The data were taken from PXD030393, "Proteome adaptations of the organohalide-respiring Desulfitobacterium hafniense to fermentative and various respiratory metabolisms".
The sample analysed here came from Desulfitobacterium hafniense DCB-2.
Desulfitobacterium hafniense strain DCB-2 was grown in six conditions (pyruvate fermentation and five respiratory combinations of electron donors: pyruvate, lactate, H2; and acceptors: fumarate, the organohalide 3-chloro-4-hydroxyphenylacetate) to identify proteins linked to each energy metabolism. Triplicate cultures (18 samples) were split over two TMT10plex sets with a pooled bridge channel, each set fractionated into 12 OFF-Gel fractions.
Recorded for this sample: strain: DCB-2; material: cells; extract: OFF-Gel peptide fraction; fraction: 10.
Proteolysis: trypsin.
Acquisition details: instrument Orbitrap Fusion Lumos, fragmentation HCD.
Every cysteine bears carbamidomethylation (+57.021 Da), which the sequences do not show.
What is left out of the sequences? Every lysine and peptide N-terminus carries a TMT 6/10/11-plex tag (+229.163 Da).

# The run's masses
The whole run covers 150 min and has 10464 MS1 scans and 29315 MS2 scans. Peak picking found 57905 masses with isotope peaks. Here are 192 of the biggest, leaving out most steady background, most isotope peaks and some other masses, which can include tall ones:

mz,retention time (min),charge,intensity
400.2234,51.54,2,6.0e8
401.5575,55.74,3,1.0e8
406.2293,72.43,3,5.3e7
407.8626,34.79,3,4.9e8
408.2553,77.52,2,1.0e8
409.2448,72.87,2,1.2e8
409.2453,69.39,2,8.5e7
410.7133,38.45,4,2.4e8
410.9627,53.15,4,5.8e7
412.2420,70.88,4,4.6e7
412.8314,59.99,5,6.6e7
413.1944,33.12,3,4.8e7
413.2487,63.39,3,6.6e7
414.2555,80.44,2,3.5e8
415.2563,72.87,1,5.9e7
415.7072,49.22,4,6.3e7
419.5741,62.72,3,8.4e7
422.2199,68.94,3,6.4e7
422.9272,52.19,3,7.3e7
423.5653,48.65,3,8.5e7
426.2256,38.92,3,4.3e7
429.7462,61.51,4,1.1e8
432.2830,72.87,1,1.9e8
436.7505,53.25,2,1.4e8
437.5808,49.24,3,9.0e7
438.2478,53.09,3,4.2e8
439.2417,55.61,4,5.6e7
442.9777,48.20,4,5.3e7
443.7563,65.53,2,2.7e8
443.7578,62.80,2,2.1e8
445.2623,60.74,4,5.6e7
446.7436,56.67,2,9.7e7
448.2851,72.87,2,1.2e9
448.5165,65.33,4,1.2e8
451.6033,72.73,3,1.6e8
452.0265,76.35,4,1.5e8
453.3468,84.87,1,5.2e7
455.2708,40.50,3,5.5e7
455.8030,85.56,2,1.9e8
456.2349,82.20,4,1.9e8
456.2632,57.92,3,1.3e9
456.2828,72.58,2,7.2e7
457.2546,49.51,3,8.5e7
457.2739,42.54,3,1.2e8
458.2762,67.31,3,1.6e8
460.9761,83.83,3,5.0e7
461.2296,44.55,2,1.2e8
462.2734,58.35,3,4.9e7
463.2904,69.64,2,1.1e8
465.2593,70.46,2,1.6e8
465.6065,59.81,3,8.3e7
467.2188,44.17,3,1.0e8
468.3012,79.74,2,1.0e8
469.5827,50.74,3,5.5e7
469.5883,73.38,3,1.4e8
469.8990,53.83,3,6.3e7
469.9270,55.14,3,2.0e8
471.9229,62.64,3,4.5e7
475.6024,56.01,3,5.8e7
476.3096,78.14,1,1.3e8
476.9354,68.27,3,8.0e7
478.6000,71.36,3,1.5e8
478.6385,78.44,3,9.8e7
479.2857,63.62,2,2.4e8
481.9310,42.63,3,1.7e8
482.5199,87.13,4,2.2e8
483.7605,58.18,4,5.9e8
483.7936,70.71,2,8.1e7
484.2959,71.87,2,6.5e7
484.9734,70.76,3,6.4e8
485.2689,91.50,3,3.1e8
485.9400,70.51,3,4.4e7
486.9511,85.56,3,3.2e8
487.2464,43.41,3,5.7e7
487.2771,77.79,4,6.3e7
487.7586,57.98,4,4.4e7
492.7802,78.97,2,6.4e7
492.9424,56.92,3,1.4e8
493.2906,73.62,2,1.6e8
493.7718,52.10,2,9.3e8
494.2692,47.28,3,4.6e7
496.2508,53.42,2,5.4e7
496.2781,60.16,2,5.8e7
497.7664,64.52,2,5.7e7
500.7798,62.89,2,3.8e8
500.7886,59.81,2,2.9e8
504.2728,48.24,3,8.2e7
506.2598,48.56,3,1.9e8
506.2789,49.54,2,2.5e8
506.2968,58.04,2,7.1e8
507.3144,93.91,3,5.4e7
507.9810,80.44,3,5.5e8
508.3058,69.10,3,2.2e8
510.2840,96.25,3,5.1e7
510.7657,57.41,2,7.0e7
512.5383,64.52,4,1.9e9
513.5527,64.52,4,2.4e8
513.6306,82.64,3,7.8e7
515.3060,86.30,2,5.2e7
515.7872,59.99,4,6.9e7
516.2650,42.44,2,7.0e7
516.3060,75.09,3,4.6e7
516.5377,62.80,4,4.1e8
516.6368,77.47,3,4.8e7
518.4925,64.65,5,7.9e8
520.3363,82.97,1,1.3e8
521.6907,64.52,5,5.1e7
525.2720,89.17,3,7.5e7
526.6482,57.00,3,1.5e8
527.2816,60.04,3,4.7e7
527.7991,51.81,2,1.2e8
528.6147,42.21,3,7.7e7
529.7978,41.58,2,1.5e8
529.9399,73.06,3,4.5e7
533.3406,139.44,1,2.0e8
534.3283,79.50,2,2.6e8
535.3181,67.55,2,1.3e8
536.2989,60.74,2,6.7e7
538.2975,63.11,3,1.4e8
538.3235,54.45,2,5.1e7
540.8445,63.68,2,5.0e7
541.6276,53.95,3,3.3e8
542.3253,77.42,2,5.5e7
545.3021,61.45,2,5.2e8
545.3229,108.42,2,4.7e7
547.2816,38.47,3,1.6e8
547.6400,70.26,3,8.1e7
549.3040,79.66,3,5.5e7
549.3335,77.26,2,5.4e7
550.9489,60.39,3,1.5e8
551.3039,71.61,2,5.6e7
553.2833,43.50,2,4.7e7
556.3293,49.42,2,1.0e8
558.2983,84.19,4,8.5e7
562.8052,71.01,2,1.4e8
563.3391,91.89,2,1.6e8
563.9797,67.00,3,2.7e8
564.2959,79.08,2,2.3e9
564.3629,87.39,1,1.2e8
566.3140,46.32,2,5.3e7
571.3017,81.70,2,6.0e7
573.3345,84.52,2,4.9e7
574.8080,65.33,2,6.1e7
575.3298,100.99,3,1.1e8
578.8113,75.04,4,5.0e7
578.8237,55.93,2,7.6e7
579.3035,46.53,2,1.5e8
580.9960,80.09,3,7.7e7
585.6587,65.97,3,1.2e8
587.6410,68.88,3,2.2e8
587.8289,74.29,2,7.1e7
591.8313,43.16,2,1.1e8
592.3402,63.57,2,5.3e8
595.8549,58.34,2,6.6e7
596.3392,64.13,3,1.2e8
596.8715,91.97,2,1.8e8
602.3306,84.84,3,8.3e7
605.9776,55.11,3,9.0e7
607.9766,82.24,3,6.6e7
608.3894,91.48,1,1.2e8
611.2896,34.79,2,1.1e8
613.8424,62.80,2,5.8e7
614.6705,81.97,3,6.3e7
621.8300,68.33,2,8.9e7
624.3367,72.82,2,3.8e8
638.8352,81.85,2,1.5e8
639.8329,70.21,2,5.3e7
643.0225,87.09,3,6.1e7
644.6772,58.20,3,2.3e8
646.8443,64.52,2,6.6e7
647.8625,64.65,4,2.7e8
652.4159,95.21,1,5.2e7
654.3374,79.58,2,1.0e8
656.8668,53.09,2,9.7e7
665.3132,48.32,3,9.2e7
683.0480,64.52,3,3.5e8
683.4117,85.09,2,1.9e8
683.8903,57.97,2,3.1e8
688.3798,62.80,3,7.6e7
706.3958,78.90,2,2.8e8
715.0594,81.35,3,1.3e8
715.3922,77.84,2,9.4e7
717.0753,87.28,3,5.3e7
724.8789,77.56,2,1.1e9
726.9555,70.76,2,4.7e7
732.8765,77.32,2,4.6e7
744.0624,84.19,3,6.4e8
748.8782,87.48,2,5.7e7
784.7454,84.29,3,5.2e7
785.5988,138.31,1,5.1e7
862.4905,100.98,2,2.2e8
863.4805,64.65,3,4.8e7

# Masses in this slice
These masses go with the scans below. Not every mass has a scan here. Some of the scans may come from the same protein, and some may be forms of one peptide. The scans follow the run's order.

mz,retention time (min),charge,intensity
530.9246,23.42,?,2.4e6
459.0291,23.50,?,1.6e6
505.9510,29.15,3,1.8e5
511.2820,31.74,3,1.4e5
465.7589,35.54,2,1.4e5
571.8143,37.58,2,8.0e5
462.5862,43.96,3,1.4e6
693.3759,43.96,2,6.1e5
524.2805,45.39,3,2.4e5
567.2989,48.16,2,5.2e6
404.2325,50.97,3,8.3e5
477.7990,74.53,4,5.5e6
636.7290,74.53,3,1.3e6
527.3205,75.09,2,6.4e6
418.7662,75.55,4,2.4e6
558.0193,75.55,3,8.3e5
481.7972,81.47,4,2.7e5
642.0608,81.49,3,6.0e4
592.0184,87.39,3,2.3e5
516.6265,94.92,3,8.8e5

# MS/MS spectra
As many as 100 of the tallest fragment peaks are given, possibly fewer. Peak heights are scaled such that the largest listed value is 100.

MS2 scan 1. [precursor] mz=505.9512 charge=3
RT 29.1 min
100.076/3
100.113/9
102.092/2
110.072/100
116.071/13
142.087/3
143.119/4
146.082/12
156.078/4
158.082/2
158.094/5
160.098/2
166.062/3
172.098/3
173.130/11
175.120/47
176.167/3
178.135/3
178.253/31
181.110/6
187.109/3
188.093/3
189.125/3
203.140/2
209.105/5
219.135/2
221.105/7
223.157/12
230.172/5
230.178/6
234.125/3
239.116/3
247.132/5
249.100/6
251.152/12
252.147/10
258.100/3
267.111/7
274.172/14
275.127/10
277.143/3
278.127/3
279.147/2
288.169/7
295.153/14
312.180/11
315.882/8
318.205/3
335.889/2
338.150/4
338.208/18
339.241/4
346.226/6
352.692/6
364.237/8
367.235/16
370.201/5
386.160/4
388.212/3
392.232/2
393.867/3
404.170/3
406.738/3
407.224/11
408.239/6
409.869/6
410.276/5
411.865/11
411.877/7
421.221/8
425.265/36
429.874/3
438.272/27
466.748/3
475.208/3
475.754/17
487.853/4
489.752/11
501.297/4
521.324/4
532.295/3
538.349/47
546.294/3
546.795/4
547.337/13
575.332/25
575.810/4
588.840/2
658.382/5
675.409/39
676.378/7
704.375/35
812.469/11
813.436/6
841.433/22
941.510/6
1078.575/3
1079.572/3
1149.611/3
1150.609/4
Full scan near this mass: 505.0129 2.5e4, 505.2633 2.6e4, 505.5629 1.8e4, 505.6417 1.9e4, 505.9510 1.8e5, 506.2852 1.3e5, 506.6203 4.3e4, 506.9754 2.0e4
Putative peptide: HAHEHHIIHR
Reliability: 99%
Source protein: non-specific serine/threonine protein kinase (Dhaf_3844, B8FS72)
Fragment matches:
  110.072 H immonium
  175.120 y1
  538.349 y4
  675.409 y5
  425.265 y3
  704.375 b4
  438.272 b2
  575.332 b3
  841.433 b5
  338.208 y5++
  367.235 b1
  295.153 y2-NH3
  547.337 a3
  223.157 int HI-CO
  251.152 int HI
  812.469 y6
  489.752 b6++
  312.180 y2
  275.127 int HH
  421.221 b5++
  364.237 int HII
  676.378 a4
  267.111 int HE
  288.169 b3++
  813.436 a5
  408.239 y3-NH3
  941.510 y7
  249.100 int HE-H2O
  181.110 int AH-CO
  352.692 b4++
  230.172 cleaved tag
  209.105 int AH
  158.094 y1-NH3
  658.382 y5-NH3
  247.132 int HH-CO
  410.276 a2
  501.297 int HHII
  521.324 y4-NH3
  338.150 int AHE
  339.241 a1
  386.160 int HEH-H2O
  1150.609 y9 M+1
  406.738 y6++
  1079.572 y8 M+1
  1078.575 y8
  546.294 b7++
  1149.611 y9
  388.212 int HHI
  404.170 int HEH
  239.116 int HE-CO
  475.208 int AHEH

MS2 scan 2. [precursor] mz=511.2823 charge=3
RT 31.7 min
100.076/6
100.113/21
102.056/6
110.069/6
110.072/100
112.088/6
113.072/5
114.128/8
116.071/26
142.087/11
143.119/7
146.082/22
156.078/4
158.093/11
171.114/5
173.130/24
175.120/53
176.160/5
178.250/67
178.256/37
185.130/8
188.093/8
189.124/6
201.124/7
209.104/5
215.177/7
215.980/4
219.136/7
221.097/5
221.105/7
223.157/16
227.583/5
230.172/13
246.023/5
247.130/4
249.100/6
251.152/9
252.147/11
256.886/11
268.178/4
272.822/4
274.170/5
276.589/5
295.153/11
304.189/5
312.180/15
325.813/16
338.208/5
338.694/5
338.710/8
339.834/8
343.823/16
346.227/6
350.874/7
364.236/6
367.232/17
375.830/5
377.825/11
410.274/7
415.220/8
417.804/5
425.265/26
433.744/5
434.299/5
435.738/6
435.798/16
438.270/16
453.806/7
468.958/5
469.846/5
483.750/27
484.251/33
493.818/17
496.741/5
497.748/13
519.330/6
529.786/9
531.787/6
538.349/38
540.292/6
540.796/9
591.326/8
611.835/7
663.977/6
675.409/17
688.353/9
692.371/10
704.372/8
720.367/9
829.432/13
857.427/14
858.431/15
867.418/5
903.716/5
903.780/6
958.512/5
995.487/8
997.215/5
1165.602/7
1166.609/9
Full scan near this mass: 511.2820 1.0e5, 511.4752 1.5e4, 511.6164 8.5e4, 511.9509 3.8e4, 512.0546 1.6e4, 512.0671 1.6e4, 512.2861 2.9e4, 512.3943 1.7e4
Relative to scan 1, this peptide measures about 15.99 Da heavier. Shared peaks include scan 1's b1, b2, y1, y2, y3, y4, y5 and y5++. Shifted by that mass, divided by the ion's charge: scan 1's b3 to 591.326, b4 to 720.367, b5 to 857.427, b6++ to 497.748, y9 to 1165.602.
Putative peptide: HAH(+15.99)EHHIIHR
Reliability: 70%
Source protein: non-specific serine/threonine protein kinase (Dhaf_3844, B8FS72), if the peptide is right
Fragment matches:
  110.072 H immonium
  175.120 y1
  538.349 y4
  425.265 y3
  675.409 y5
  367.232 b1
  438.270 b2
  858.431 b5 M+1
  312.180 y2
  857.427 b5
  829.432 a5
  497.748 b6++
  230.172 cleaved tag
  158.093 y1-NH3
  295.153 y2-NH3
  692.371 a4
  1166.609 y9 M+1
  720.367 b4
  591.326 b3
  1165.602 y9
  410.274 a2
  364.236 int HII
  102.056 E immonium
  112.088 R-NH3 immonium
  338.208 y5++

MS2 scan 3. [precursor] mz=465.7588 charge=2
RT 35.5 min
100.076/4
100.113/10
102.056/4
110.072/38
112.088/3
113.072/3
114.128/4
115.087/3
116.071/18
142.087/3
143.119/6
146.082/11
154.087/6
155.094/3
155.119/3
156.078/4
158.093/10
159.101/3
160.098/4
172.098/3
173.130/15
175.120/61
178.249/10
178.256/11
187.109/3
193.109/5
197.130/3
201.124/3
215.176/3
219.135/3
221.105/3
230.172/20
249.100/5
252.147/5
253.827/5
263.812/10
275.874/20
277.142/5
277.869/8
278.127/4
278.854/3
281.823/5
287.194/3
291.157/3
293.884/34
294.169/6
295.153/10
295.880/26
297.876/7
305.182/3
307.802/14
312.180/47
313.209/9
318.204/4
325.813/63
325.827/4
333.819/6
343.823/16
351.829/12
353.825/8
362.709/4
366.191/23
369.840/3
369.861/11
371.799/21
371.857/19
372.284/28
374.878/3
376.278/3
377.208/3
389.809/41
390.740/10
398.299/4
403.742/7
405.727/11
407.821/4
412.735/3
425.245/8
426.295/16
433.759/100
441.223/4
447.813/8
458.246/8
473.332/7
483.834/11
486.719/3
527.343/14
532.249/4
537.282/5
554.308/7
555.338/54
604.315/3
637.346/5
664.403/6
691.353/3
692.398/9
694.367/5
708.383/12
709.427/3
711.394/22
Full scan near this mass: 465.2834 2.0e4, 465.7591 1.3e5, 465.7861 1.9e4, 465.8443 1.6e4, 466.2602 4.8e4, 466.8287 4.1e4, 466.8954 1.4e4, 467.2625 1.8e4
Putative peptide: not identified

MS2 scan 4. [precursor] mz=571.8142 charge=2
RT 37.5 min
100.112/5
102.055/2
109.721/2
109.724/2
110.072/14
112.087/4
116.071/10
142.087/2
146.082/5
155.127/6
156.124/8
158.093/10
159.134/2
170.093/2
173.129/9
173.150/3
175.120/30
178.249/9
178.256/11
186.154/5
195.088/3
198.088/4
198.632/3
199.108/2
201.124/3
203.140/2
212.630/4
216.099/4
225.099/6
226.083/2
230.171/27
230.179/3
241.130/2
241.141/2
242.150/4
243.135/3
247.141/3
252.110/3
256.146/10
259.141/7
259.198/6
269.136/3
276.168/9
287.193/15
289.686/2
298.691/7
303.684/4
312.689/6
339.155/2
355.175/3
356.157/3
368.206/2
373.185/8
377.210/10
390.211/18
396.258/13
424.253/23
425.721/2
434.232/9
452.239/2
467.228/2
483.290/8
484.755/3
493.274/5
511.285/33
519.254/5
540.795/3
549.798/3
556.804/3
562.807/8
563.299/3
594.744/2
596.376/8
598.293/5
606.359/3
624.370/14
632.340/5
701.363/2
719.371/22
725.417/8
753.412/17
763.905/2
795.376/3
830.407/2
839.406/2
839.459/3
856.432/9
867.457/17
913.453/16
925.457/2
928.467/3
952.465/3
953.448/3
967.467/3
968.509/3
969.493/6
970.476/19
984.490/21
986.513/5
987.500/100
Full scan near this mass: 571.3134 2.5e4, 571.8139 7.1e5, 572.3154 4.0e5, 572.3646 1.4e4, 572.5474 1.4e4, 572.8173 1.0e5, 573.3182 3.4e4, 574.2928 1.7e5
Putative peptide: GHSLENTR
Reliability: 99%
Source protein: Chain A, iron Centre cytochrome c protein (Dhaf_3269, B8G2D7)
Fragment matches:
  511.285 b3
  175.120 y1
  230.171 cleaved tag
  424.253 b2
  719.371 y6
  390.211 y3
  867.457 b6
  753.412 b5
  287.193 b1
  110.072 H immonium
  624.370 b4
  396.258 a2
  377.210 b5++
  158.093 y1-NH3
  276.168 y2
  856.432 y7
  434.232 b6++
  173.129 int SL-CO
  483.290 a3
  725.417 a5
  596.376 a4
  373.185 y3-NH3
  562.807 precursor-H2O++
  259.141 y2-NH3
  225.099 int HS
  312.689 b4++
  259.198 a1
  519.254 y4
  493.274 b3-H2O
  632.340 y5
  198.088 int NT-H2O
  216.099 int NT
  303.684 b4-H2O++
  112.087 R-NH3 immonium
  201.124 int SL
  563.299 precursor-NH3++
  839.459 a6
  243.135 int LE
  484.755 b7++
  968.509 b7
  606.359 b4-H2O
  102.055 E immonium
  368.206 b5-H2O++
  467.228 int HSLE
  425.721 b6-NH3++
  839.406 y7-NH3
  701.363 y6-H2O

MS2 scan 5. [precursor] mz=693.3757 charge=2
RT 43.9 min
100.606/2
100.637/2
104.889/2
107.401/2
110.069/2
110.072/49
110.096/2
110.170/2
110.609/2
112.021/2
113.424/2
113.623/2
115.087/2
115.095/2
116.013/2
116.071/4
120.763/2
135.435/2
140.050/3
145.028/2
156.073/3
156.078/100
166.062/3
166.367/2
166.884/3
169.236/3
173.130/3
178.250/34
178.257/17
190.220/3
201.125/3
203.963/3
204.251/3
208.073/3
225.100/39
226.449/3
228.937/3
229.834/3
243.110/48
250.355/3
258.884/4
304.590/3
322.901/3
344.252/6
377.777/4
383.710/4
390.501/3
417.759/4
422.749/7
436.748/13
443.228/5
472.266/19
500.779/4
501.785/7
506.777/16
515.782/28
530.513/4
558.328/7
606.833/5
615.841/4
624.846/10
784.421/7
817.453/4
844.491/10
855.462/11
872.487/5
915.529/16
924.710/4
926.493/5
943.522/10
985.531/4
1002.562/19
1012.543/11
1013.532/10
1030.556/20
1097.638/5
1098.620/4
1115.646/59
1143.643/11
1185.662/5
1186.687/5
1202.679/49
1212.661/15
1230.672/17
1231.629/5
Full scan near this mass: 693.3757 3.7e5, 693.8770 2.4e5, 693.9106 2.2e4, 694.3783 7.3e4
Putative peptide: REAQSAASLSH
Reliability: 98%
Source protein: non-specific serine/threonine protein kinase (Dhaf_3844, B8FS72)
Fragment matches:
  156.078 y1
  1115.646 a9
  1202.679 a10
  110.072 H immonium
  243.110 y2
  225.100 y2-H2O
  515.782 b8++
  1030.556 b8
  472.266 b7++
  1002.562 a8
  1230.672 b10
  506.777 b8-H2O++
  915.529 a7
  1212.661 b10-H2O
  436.748 b6++
  1143.643 b9
  855.462 b6-NH3
  1012.543 b8-H2O
  1013.532 b8-NH3
  844.491 a6
  943.522 b7
  784.421 b5-NH3
  443.228 y4
  926.493 b7-NH3
  606.833 b10-H2O++
  872.487 b6
  615.841 b10++
  201.125 int SL
  173.130 int SL-CO

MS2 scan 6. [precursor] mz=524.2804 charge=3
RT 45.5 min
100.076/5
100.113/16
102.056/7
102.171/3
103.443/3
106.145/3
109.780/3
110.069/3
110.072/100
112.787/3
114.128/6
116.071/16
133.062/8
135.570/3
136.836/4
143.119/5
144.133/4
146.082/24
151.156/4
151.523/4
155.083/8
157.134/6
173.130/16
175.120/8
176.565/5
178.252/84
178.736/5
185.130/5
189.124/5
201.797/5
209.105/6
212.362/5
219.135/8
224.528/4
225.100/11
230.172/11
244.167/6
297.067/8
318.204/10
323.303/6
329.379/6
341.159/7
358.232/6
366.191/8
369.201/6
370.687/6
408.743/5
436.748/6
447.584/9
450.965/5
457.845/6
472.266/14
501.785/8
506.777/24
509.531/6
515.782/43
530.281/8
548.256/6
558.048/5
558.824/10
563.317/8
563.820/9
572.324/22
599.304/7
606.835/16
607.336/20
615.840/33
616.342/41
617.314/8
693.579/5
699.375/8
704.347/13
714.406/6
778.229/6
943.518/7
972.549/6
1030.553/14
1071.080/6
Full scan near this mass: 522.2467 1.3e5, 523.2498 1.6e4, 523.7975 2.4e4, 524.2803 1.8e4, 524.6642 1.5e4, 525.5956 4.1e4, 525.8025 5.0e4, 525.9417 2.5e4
Compared with scan 5, the neutral mass is about 185.08 Da heavier. Recurring here: scan 5's b6++, b7, b7++, b8, b8++ and b10++. Shifted by that mass: scan 5's y1 to 341.159 (y3 here).
Putative peptide: REAQSAASLSHAN
Reliability: 95%
Source protein: non-specific serine/threonine protein kinase (Dhaf_3844, B8FS72)
Fragment matches:
  110.072 H immonium
  515.782 b8++
  616.342 b10++ M+1
  615.840 b10++
  506.777 b8-H2O++
  572.324 b9++
  607.336 b10-H2O++ M+1
  606.835 b10-H2O++
  1030.553 b8
  472.266 b7++
  230.172 cleaved tag
  563.820 b9-H2O++ M+1
  563.317 b9-H2O++
  133.062 y1
  102.056 E immonium
  341.159 y3
  943.518 b7
  436.748 b6++
  714.406 b4

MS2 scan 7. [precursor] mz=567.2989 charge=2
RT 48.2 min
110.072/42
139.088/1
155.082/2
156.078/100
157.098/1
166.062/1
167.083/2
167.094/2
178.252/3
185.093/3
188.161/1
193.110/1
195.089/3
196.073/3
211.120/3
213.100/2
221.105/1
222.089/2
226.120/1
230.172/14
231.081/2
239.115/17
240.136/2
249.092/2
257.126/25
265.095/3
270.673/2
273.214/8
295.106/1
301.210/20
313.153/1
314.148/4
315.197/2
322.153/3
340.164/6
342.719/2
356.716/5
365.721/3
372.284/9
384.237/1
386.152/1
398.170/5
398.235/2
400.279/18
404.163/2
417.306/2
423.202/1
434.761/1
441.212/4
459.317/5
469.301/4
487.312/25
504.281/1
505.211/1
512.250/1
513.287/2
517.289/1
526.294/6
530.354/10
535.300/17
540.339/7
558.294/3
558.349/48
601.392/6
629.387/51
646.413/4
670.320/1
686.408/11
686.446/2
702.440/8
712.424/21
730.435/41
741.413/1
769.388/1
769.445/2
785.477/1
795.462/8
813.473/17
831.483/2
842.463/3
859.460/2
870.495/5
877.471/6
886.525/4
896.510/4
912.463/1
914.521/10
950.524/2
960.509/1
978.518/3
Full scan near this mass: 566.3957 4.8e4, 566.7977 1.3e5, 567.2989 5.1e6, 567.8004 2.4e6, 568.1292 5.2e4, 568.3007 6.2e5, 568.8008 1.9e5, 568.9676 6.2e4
Putative peptide: AVSAATM(+15.99)TH
Reliability: 99%
Source protein: non-specific serine/threonine protein kinase (Dhaf_3844, B8FS72)
Fragment matches:
  156.078 y1
  629.387 b5
  558.349 b4
  110.072 H immonium
  730.435 b6
  257.126 y2
  487.312 b3
  712.424 b6-H2O
  301.210 b1
  400.279 b2
  535.300 precursor-CH4SO++
  813.473 b7-CH4SO
  239.115 y2-H2O
  230.172 cleaved tag
  530.354 a4
  914.521 b8-CH4SO
  372.284 a2
  702.440 a6
  273.214 a1
  540.339 b4-H2O
  601.392 a5
  340.164 y3-CH4SO
  877.471 b7
  459.317 a3
  441.212 y4-CH4SO
  469.301 b3-H2O
  978.518 b8
  558.294 precursor-H2O++
  859.460 b7-H2O
  404.163 y3
  249.092 int TM(+15.99)
  950.524 a8
  231.081 int TM(+15.99)-H2O
  960.509 b8-H2O
  670.320 y7-CH4SO
  512.250 y5-CH4SO
  505.211 y4
  386.152 y3-H2O
  769.388 y8-CH4SO

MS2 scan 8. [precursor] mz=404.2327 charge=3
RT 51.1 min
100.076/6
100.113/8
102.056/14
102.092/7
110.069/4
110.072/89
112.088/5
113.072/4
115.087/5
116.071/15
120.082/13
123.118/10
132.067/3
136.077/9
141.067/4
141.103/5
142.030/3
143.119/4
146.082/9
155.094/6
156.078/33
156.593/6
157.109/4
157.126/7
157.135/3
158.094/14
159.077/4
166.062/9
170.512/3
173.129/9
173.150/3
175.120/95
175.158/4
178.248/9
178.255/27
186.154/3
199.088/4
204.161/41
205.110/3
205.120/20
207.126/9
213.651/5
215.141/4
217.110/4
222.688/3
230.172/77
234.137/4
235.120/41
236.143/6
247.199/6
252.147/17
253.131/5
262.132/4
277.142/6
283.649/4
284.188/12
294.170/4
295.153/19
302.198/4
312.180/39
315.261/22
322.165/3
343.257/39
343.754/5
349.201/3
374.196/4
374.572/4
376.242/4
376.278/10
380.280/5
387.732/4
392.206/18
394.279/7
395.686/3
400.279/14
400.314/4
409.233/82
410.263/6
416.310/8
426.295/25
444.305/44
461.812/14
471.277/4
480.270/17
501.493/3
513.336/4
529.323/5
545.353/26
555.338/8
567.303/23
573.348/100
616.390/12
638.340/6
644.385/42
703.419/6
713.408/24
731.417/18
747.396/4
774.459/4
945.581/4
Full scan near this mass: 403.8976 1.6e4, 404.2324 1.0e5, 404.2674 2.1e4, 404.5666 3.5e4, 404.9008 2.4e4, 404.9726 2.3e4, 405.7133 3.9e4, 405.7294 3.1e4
Putative peptide: LTQ(+0.98)ASAPHR
Reliability: 99%
Source protein: GTPase Obg (obg, B8FUR9)
Fragment matches:
  573.348 b3
  175.120 y1
  110.072 H immonium
  409.233 y3
  230.172 cleaved tag
  444.305 b2
  644.385 b4
  235.120 int PH
  343.257 b1
  312.180 y2
  545.353 a3
  426.295 b2-H2O
  713.408 b5-H2O
  567.303 y5
  315.261 a1
  205.120 y3++
  295.153 y2-NH3
  731.417 b5
  392.206 y3-NH3
  480.270 y4
  158.094 y1-NH3
  616.390 a4
  207.126 int PH-CO
  555.338 b3-H2O
  416.310 a2
  156.593 y2++
  638.340 y6
  703.419 a5
  112.088 R-NH3 immonium
  157.109 y1-H2O
  141.067 int AS-H2O
  159.077 int AS
  294.170 y2-H2O

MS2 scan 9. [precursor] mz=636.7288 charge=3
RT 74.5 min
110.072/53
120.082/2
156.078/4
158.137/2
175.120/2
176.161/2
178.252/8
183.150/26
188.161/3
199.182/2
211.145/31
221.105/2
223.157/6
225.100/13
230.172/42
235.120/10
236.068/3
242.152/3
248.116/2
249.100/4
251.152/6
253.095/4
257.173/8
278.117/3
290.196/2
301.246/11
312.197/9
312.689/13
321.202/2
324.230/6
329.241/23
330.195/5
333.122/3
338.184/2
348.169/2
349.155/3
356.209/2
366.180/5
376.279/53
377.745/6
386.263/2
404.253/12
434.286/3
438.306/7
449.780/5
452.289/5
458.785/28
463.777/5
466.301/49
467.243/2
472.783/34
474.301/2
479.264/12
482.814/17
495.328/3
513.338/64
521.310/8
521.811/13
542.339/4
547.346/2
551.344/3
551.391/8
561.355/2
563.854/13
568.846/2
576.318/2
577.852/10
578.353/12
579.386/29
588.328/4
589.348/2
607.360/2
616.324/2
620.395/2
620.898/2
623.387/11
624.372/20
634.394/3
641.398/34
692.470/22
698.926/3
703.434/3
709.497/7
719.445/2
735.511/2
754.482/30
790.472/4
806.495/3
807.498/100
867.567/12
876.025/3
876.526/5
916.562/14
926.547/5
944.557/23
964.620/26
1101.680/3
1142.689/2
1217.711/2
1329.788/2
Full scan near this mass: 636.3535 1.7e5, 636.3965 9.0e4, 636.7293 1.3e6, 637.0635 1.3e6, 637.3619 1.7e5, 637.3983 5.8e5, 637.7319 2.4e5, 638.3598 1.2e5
Putative peptide: VHILDHPLIQHK
Reliability: 99%
Source protein: Uracil phosphoribosyltransferase (upp, B8FZ68)
Fragment matches:
  807.498 b5
  513.338 y2
  110.072 H immonium
  376.279 y1
  466.301 b2
  230.172 cleaved tag
  472.783 b6++
  641.398 y3
  211.145 int PL
  754.482 y4
  579.386 b3
  183.150 int PL-CO
  964.620 y6
  944.557 b6
  329.241 b1
  692.470 b4
  624.372 y3-NH3
  482.814 y6++
  916.562 a6
  312.689 y3-NH3++
  225.100 int DH-CO
  867.567 y5
  578.353 b8++ M+1
  479.264 int HILD
  404.253 b5++
  301.246 a1
  623.387 y3-H2O
  577.852 b8++
  235.120 int HP
  551.391 a3
  257.173 y2++
  521.310 b7++
  438.306 a2
  377.745 y4++
  223.157 int HI-CO
  251.152 int HI
  324.230 int PLI
  926.547 b6-H2O
  452.289 int PLIQ
  463.777 b6-H2O++
  366.180 int LDH
  253.095 int DH
  790.472 y11++
  242.152 int IQ
  634.394 b9++
  1101.680 y7
  551.344 y7++
  495.328 y2-H2O
  434.286 y5++
  589.348 int PLIQH
  290.196 b3++
  568.846 b8-H2O++
  321.202 y3++
  474.301 y6-NH3++
  1329.788 y9

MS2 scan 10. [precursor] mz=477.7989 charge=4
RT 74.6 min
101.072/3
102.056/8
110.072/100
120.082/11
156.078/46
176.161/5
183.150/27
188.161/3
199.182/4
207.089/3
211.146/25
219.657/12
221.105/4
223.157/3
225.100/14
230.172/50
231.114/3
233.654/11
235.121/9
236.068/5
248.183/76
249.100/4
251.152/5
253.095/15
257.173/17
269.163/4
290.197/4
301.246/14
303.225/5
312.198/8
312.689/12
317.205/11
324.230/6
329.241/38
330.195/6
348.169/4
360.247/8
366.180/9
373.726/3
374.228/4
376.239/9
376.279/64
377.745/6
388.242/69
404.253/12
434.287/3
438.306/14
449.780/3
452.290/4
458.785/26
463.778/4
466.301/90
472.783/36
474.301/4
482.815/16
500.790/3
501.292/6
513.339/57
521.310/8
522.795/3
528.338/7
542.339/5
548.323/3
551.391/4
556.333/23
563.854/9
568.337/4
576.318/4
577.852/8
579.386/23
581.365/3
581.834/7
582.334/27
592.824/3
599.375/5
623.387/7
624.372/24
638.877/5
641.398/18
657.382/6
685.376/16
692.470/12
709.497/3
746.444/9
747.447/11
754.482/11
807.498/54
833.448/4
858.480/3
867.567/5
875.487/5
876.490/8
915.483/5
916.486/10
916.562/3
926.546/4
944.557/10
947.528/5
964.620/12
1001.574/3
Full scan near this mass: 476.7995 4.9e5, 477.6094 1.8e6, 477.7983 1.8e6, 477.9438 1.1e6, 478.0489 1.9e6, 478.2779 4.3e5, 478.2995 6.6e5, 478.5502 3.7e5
Same neutral mass as scan 9, at another charge and at about the same time. The peaks in common include that scan's y2++, y3, y4, y4++, y5, y5++, y6 and y6++.
Putative peptide: VHILDHPLIQHK
Reliability: 99%
Source protein: Uracil phosphoribosyltransferase (upp, B8FZ68)
Fragment matches:
  110.072 H immonium
  466.301 b2
  376.279 y1
  513.339 y2
  807.498 b5
  230.172 cleaved tag
  329.241 b1
  472.783 b6++
  183.150 int PL-CO
  211.146 int PL
  624.372 y3-NH3
  579.386 b3
  641.398 y3
  257.173 y2++
  482.815 y6++
  253.095 int DH
  301.246 a1
  225.100 int DH-CO
  438.306 a2
  692.470 b4
  404.253 b5++
  964.620 y6
  312.689 y3-NH3++
  754.482 y4
  233.654 b2++
  944.557 b6
  366.180 int LDH
  235.121 int HP
  521.310 b7++
  577.852 b8++
  623.387 y3-H2O
  377.745 y4++
  324.230 int PLI
  867.567 y5
  251.152 int HI
  551.391 a3
  452.290 int PLIQ
  474.301 y6-NH3++
  290.197 b3++
  463.778 b6-H2O++
  926.546 b6-H2O
  101.072 Q immonium
  434.287 y5++
  223.157 int HI-CO
  916.562 a6

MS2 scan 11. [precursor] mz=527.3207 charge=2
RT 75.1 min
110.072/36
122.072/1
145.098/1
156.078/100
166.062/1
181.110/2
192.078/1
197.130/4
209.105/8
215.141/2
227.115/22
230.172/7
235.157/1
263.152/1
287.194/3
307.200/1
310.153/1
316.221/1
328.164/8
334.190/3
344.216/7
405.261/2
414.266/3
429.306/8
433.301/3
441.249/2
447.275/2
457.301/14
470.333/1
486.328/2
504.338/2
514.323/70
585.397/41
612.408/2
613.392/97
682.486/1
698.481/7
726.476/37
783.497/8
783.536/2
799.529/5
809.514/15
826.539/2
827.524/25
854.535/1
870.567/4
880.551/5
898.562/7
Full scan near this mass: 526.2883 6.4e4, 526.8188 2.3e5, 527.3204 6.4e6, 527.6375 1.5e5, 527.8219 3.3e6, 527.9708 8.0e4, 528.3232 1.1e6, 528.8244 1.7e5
Putative peptide: GGLGVITAH
Reliability: 99%
Source protein: GHMP kinase (Dhaf_1308, B8G246)
Fragment matches:
  156.078 y1
  613.392 b5
  514.323 b4
  585.397 a5
  726.476 b6
  110.072 H immonium
  827.524 b7
  227.115 y2
  809.514 b7-H2O
  457.301 b3
  429.306 a3
  209.105 y2-H2O
  328.164 y3
  698.481 a6
  898.562 b8
  230.172 cleaved tag
  344.216 b2
  880.551 b8-H2O
  799.529 a7
  197.130 int IT-H2O
  870.567 a8
  287.194 b1
  486.328 a4
  215.141 int IT
  441.249 y4
  316.221 a2
  310.153 y3-H2O

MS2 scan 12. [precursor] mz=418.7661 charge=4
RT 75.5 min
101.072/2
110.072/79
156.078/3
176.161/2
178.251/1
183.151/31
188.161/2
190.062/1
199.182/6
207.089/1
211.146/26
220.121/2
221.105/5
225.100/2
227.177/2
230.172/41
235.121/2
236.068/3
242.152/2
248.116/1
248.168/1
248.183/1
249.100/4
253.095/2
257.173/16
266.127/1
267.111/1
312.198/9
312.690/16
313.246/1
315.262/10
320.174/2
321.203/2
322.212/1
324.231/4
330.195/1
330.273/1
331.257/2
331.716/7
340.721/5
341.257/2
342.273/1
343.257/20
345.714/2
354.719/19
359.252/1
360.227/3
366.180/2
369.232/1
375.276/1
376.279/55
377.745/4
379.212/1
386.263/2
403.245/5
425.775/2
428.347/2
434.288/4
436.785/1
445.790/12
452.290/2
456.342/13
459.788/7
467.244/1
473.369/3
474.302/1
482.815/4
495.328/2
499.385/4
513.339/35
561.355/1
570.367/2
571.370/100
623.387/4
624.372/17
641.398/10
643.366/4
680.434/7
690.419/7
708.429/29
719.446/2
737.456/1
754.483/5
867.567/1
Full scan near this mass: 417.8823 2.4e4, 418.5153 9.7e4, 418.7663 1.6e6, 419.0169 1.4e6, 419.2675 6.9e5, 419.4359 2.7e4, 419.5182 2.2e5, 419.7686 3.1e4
Against scan 9, the neutral mass is about 236.13 Da lighter. The peaks in common include that scan's y2++, y3, y3++, y4, y4++, y5, y5++ and y6++. Shifted by that mass, divided by the ion's charge: that scan's b3 to 343.257 (b1 here), b4 to 456.342 (b2 here), b5 to 571.370 (b3 here), b6 to 708.429 (b4 here), b6++ to 354.719 (b4++ here).
Putative peptide: ILDHPLIQHK
Reliability: 99%
Source protein: Uracil phosphoribosyltransferase (upp, B8FZ68)
Fragment matches:
  571.370 b3
  110.072 H immonium
  376.279 y1
  230.172 cleaved tag
  513.339 y2
  183.151 int PL-CO
  708.429 b4
  211.146 int PL
  343.257 b1
  354.719 b4++
  624.372 y3-NH3
  257.173 y2++
  312.690 y3-NH3++
  456.342 b2
  315.262 a1
  641.398 y3
  680.434 a4
  690.419 b4-H2O
  459.788 b6++
  199.182 int LI-CO
  754.483 y4
  403.245 b5++
  324.231 int PLI
  377.745 y4++
  434.288 y5++
  482.815 y6++
  623.387 y3-H2O
  452.290 int PLIQ
  101.072 Q immonium
  242.152 int IQ
  345.714 b4-H2O++
  235.121 int HP
  253.095 int DH
  225.100 int DH-CO
  227.177 int LI
  321.203 y3++
  428.347 a2
  366.180 int LDH
  425.775 y5-NH3++
  495.328 y2-H2O
  474.302 y6-NH3++
  359.252 y1-NH3
  737.456 y4-NH3
  266.127 int QH
  867.567 y5
  322.212 y6+++
  369.232 y4-NH3++
  379.212 int IQH

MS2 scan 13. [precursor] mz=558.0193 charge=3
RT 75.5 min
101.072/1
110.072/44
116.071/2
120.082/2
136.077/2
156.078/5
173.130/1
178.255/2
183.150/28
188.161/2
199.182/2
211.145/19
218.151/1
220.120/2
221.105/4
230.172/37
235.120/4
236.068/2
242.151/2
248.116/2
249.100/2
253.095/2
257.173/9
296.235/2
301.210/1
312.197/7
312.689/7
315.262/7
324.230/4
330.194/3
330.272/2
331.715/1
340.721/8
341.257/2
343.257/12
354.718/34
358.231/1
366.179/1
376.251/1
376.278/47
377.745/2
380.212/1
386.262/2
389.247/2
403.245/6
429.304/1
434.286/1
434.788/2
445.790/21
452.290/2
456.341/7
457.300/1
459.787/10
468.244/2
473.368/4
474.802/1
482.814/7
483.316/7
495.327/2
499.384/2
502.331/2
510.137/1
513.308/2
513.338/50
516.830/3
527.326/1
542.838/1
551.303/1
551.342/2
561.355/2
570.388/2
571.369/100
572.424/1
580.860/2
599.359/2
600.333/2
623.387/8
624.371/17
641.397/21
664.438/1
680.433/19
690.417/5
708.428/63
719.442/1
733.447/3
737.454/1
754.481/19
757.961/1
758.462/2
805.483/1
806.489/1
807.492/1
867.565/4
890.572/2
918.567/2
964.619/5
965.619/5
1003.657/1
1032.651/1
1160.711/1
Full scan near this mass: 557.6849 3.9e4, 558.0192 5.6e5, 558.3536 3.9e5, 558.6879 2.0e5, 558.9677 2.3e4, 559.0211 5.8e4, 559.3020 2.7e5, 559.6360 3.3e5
The same neutral mass as scan 12, in a different charge state and at about the same time. Recurring here: scan 12's y2, y2++, y3, y4, y4++, y5, y5++ and y6++.
Putative peptide: ILDHPLIQHK
Reliability: 99%
Source protein: Uracil phosphoribosyltransferase (upp, B8FZ68)
Fragment matches:
  571.369 b3
  708.428 b4
  513.338 y2
  376.278 y1
  110.072 H immonium
  230.172 cleaved tag
  354.718 b4++
  183.150 int PL-CO
  641.397 y3
  211.145 int PL
  754.481 y4
  680.433 a4
  624.371 y3-NH3
  343.257 b1
  459.787 b6++
  257.173 y2++
  623.387 y3-H2O
  456.341 b2
  312.689 y3-NH3++
  483.316 y6++ M+1
  482.814 y6++
  315.262 a1
  403.245 b5++
  965.619 y6 M+1
  690.417 b4-H2O
  964.619 y6
  235.120 int HP
  867.565 y5
  324.230 int PLI
  452.290 int PLIQ
  495.327 y2-H2O
  377.745 y4++
  918.567 b6
  551.342 y7++
  253.095 int DH
  890.572 a6
  242.151 int IQ
  101.072 Q immonium
  366.179 int LDH
  805.483 b5
  737.454 y4-NH3
  434.286 y5++

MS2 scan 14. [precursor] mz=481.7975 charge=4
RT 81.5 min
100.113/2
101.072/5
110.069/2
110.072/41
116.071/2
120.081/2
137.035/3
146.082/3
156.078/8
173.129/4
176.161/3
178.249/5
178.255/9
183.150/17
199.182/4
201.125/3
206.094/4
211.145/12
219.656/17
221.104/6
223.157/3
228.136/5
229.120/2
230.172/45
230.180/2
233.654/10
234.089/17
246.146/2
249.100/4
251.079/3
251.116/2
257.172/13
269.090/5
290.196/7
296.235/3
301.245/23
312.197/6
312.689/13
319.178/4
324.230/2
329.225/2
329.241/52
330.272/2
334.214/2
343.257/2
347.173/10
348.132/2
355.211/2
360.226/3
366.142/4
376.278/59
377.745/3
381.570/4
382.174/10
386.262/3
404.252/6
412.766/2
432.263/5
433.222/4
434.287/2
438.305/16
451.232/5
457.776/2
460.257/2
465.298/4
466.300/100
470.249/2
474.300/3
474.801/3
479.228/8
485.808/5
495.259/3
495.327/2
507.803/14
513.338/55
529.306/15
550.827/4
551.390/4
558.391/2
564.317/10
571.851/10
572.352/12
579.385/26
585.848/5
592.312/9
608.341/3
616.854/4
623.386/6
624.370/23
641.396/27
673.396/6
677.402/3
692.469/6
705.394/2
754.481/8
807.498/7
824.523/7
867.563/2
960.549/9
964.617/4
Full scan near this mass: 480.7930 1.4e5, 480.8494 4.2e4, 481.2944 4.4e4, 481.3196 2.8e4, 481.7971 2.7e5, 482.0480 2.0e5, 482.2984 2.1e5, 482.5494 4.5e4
Compared with scan 10, the neutral mass is about 15.99 Da heavier. The peaks in common include scan 10's y2, y2++, y3, y4, y4++, y5, y5++ and y6. Moved by the same mass, divided by the ion's charge: scan 10's b6 to 960.549, b7++ to 529.306, b8++ to 585.848.
Putative peptide: VHILDH(+15.99)PLIQHK
Reliability: 90%
Source protein: Uracil phosphoribosyltransferase (upp, B8FZ68)
Fragment matches:
  466.300 b2
  376.278 y1
  513.338 y2
  329.241 b1
  230.172 cleaved tag
  110.072 H immonium
  641.396 y3
  579.385 b3
  624.370 y3-NH3
  301.245 a1
  183.150 int PL-CO
  438.305 a2
  529.306 b7++
  257.172 y2++
  312.689 y3-NH3++
  211.145 int PL
  233.654 b2++
  382.174 int LDH(+15.99)
  960.549 b6
  479.228 int LDH(+15.99)P
  754.481 y4
  807.498 b5
  290.196 b3++
  673.396 y9++
  623.386 y3-H2O
  692.469 b4
  404.252 b5++
  269.090 int DH(+15.99)
  101.072 Q immonium
  585.848 b8++
  550.827 y7-NH3++
  366.142 int DH(+15.99)P
  551.390 a3
  616.854 y8++
  964.617 y6
  377.745 y4++
  495.259 int ILDH(+15.99)
  201.125 int LD-CO
  474.801 y6-NH3++ M+1
  608.341 y8-NH3++
  474.300 y6-NH3++
  324.230 int PLI
  229.120 int LD
  434.287 y5++
  867.563 y5
  251.116 int H(+15.99)P
  495.327 y2-H2O

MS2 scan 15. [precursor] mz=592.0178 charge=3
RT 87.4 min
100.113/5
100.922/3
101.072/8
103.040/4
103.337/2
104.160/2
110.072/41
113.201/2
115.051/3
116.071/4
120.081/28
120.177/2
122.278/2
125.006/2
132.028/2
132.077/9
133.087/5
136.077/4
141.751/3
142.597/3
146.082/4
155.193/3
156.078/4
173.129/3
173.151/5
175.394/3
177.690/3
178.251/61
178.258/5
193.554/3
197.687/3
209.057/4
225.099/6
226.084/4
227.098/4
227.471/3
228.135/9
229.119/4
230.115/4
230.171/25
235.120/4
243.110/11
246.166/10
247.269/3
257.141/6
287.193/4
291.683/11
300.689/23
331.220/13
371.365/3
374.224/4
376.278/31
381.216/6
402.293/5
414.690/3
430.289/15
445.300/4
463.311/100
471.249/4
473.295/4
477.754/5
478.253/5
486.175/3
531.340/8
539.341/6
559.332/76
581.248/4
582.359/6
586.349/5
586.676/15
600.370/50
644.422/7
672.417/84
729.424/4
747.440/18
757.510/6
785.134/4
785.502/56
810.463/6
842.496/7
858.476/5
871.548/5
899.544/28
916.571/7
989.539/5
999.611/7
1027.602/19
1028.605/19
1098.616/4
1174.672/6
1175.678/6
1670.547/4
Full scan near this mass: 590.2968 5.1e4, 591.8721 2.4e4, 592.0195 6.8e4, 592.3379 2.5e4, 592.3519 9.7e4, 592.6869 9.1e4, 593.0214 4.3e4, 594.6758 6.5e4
Putative peptide: TVELLNQFHSK
Reliability: 99%
Source protein: Chain A, iron Centre cytochrome c protein (Dhaf_3269, B8G2D7)
Fragment matches:
  463.311 y2
  672.417 b4
  559.332 b3
  785.502 b5
  600.370 y3
  110.072 H immonium
  376.278 y1
  899.544 b6
  120.081 F immonium
  230.171 cleaved tag
  300.689 y3++
  1028.605 b7 M+1
  1027.602 b7
  747.440 y4
  430.289 b2
  331.220 b1
  291.683 y3-H2O++
  243.110 int NQ
  228.135 int LN
  531.340 a3
  101.072 Q immonium
  644.422 a4
  999.611 a7
  757.510 a5
  225.099 int HS
  1175.678 b8 M+1
  1174.672 b8
  582.359 y3-H2O
  871.548 a6
  989.539 y6
  402.293 a2
  858.476 y5-NH3
  374.224 y4++
  729.424 y4-H2O
  445.300 y2-H2O
  229.119 int VE

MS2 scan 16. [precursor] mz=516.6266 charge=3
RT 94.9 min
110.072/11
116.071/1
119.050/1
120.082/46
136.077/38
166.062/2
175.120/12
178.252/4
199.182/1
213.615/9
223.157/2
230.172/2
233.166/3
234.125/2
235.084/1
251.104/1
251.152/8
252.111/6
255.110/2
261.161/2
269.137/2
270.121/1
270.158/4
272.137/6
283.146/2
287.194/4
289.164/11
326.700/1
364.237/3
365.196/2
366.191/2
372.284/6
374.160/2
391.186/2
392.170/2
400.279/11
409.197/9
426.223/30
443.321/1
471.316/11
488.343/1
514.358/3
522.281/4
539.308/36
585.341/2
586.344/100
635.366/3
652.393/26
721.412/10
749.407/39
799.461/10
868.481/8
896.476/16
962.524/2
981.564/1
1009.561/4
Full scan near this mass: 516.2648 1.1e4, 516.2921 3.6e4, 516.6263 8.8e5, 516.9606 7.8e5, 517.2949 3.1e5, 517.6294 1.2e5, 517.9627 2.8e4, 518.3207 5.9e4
Putative peptide: GIADYFLLHNR
Reliability: 99%
Source protein: Carbamoyltransferase (Dhaf_3636, B8FQW6)
Fragment matches:
  586.344 b4
  120.082 F immonium
  749.407 b5
  136.077 Y immonium
  539.308 y4
  426.223 y3
  652.393 y5
  896.476 b6
  175.120 y1
  400.279 b2
  289.164 y2
  110.072 H immonium
  471.316 b3
  721.412 a5
  799.461 y6
  213.615 y3++
  409.197 y3-NH3
  868.481 a6
  251.152 int LH
  272.137 y2-NH3
  372.284 a2
  252.111 int HN
  287.194 b1
  522.281 y4-NH3
  270.158 y4++
  1009.561 b7
  364.237 int LLH
  635.366 y5-NH3
  233.166 int FL-CO
  230.172 cleaved tag
  365.196 int LHN
  223.157 int LH-CO
  962.524 y7
  261.161 int FL
  443.321 a3
  326.700 y5++
  981.564 a7

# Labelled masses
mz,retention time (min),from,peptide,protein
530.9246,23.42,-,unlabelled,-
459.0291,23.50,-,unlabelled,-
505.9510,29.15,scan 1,HAHEHHIIHR,non-specific serine/threonine protein kinase (B8FS72)
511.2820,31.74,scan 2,HAH(+15.99)EHHIIHR (uncertain),"non-specific serine/threonine protein kinase (B8FS72), if the peptide is right"
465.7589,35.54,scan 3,unlabelled,-
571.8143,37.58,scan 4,GHSLENTR,"Chain A, iron Centre cytochrome c protein (B8G2D7)"
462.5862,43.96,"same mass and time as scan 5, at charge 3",REAQSAASLSH,non-specific serine/threonine protein kinase (B8FS72)
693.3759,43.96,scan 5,REAQSAASLSH,non-specific serine/threonine protein kinase (B8FS72)
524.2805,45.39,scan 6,REAQSAASLSHAN,non-specific serine/threonine protein kinase (B8FS72)
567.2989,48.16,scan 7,AVSAATM(+15.99)TH,non-specific serine/threonine protein kinase (B8FS72)
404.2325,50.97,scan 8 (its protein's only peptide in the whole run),LTQ(+0.98)ASAPHR,obg (rests on one peptide)
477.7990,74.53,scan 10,VHILDHPLIQHK,upp
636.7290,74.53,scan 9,VHILDHPLIQHK,upp
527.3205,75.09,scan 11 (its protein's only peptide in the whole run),GGLGVITAH,GHMP kinase (B8G246) (rests on one peptide)
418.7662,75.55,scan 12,ILDHPLIQHK,upp
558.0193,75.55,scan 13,ILDHPLIQHK,upp
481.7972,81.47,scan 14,VHILDH(+15.99)PLIQHK,upp
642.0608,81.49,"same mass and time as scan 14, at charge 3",VHILDH(+15.99)PLIQHK,upp
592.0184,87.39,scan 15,TVELLNQFHSK,"Chain A, iron Centre cytochrome c protein (B8G2D7)"
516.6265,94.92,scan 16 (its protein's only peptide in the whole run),GIADYFLLHNR,Carbamoyltransferase (B8FQW6) (rests on one peptide)

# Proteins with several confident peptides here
- Scans 1, 5, 6 and 7: 4 peptides of non-specific serine/threonine protein kinase (Dhaf_3844, B8FS72). These scans cover residues 56-68, 122-131 and 156-164 of its 579 residues. Scan 2 may belong here too.
- Scans 4 and 15: 2 peptides of Chain A, iron Centre cytochrome c protein (Dhaf_3269, B8G2D7). These scans cover residues 215-225 and 246-253 of its 281 residues.
- Scans 9, 10, 12, 13 and 14: 2 peptides of Uracil phosphoribosyltransferase (upp, B8FZ68). These scans cover residues 4-15 of its 209 residues.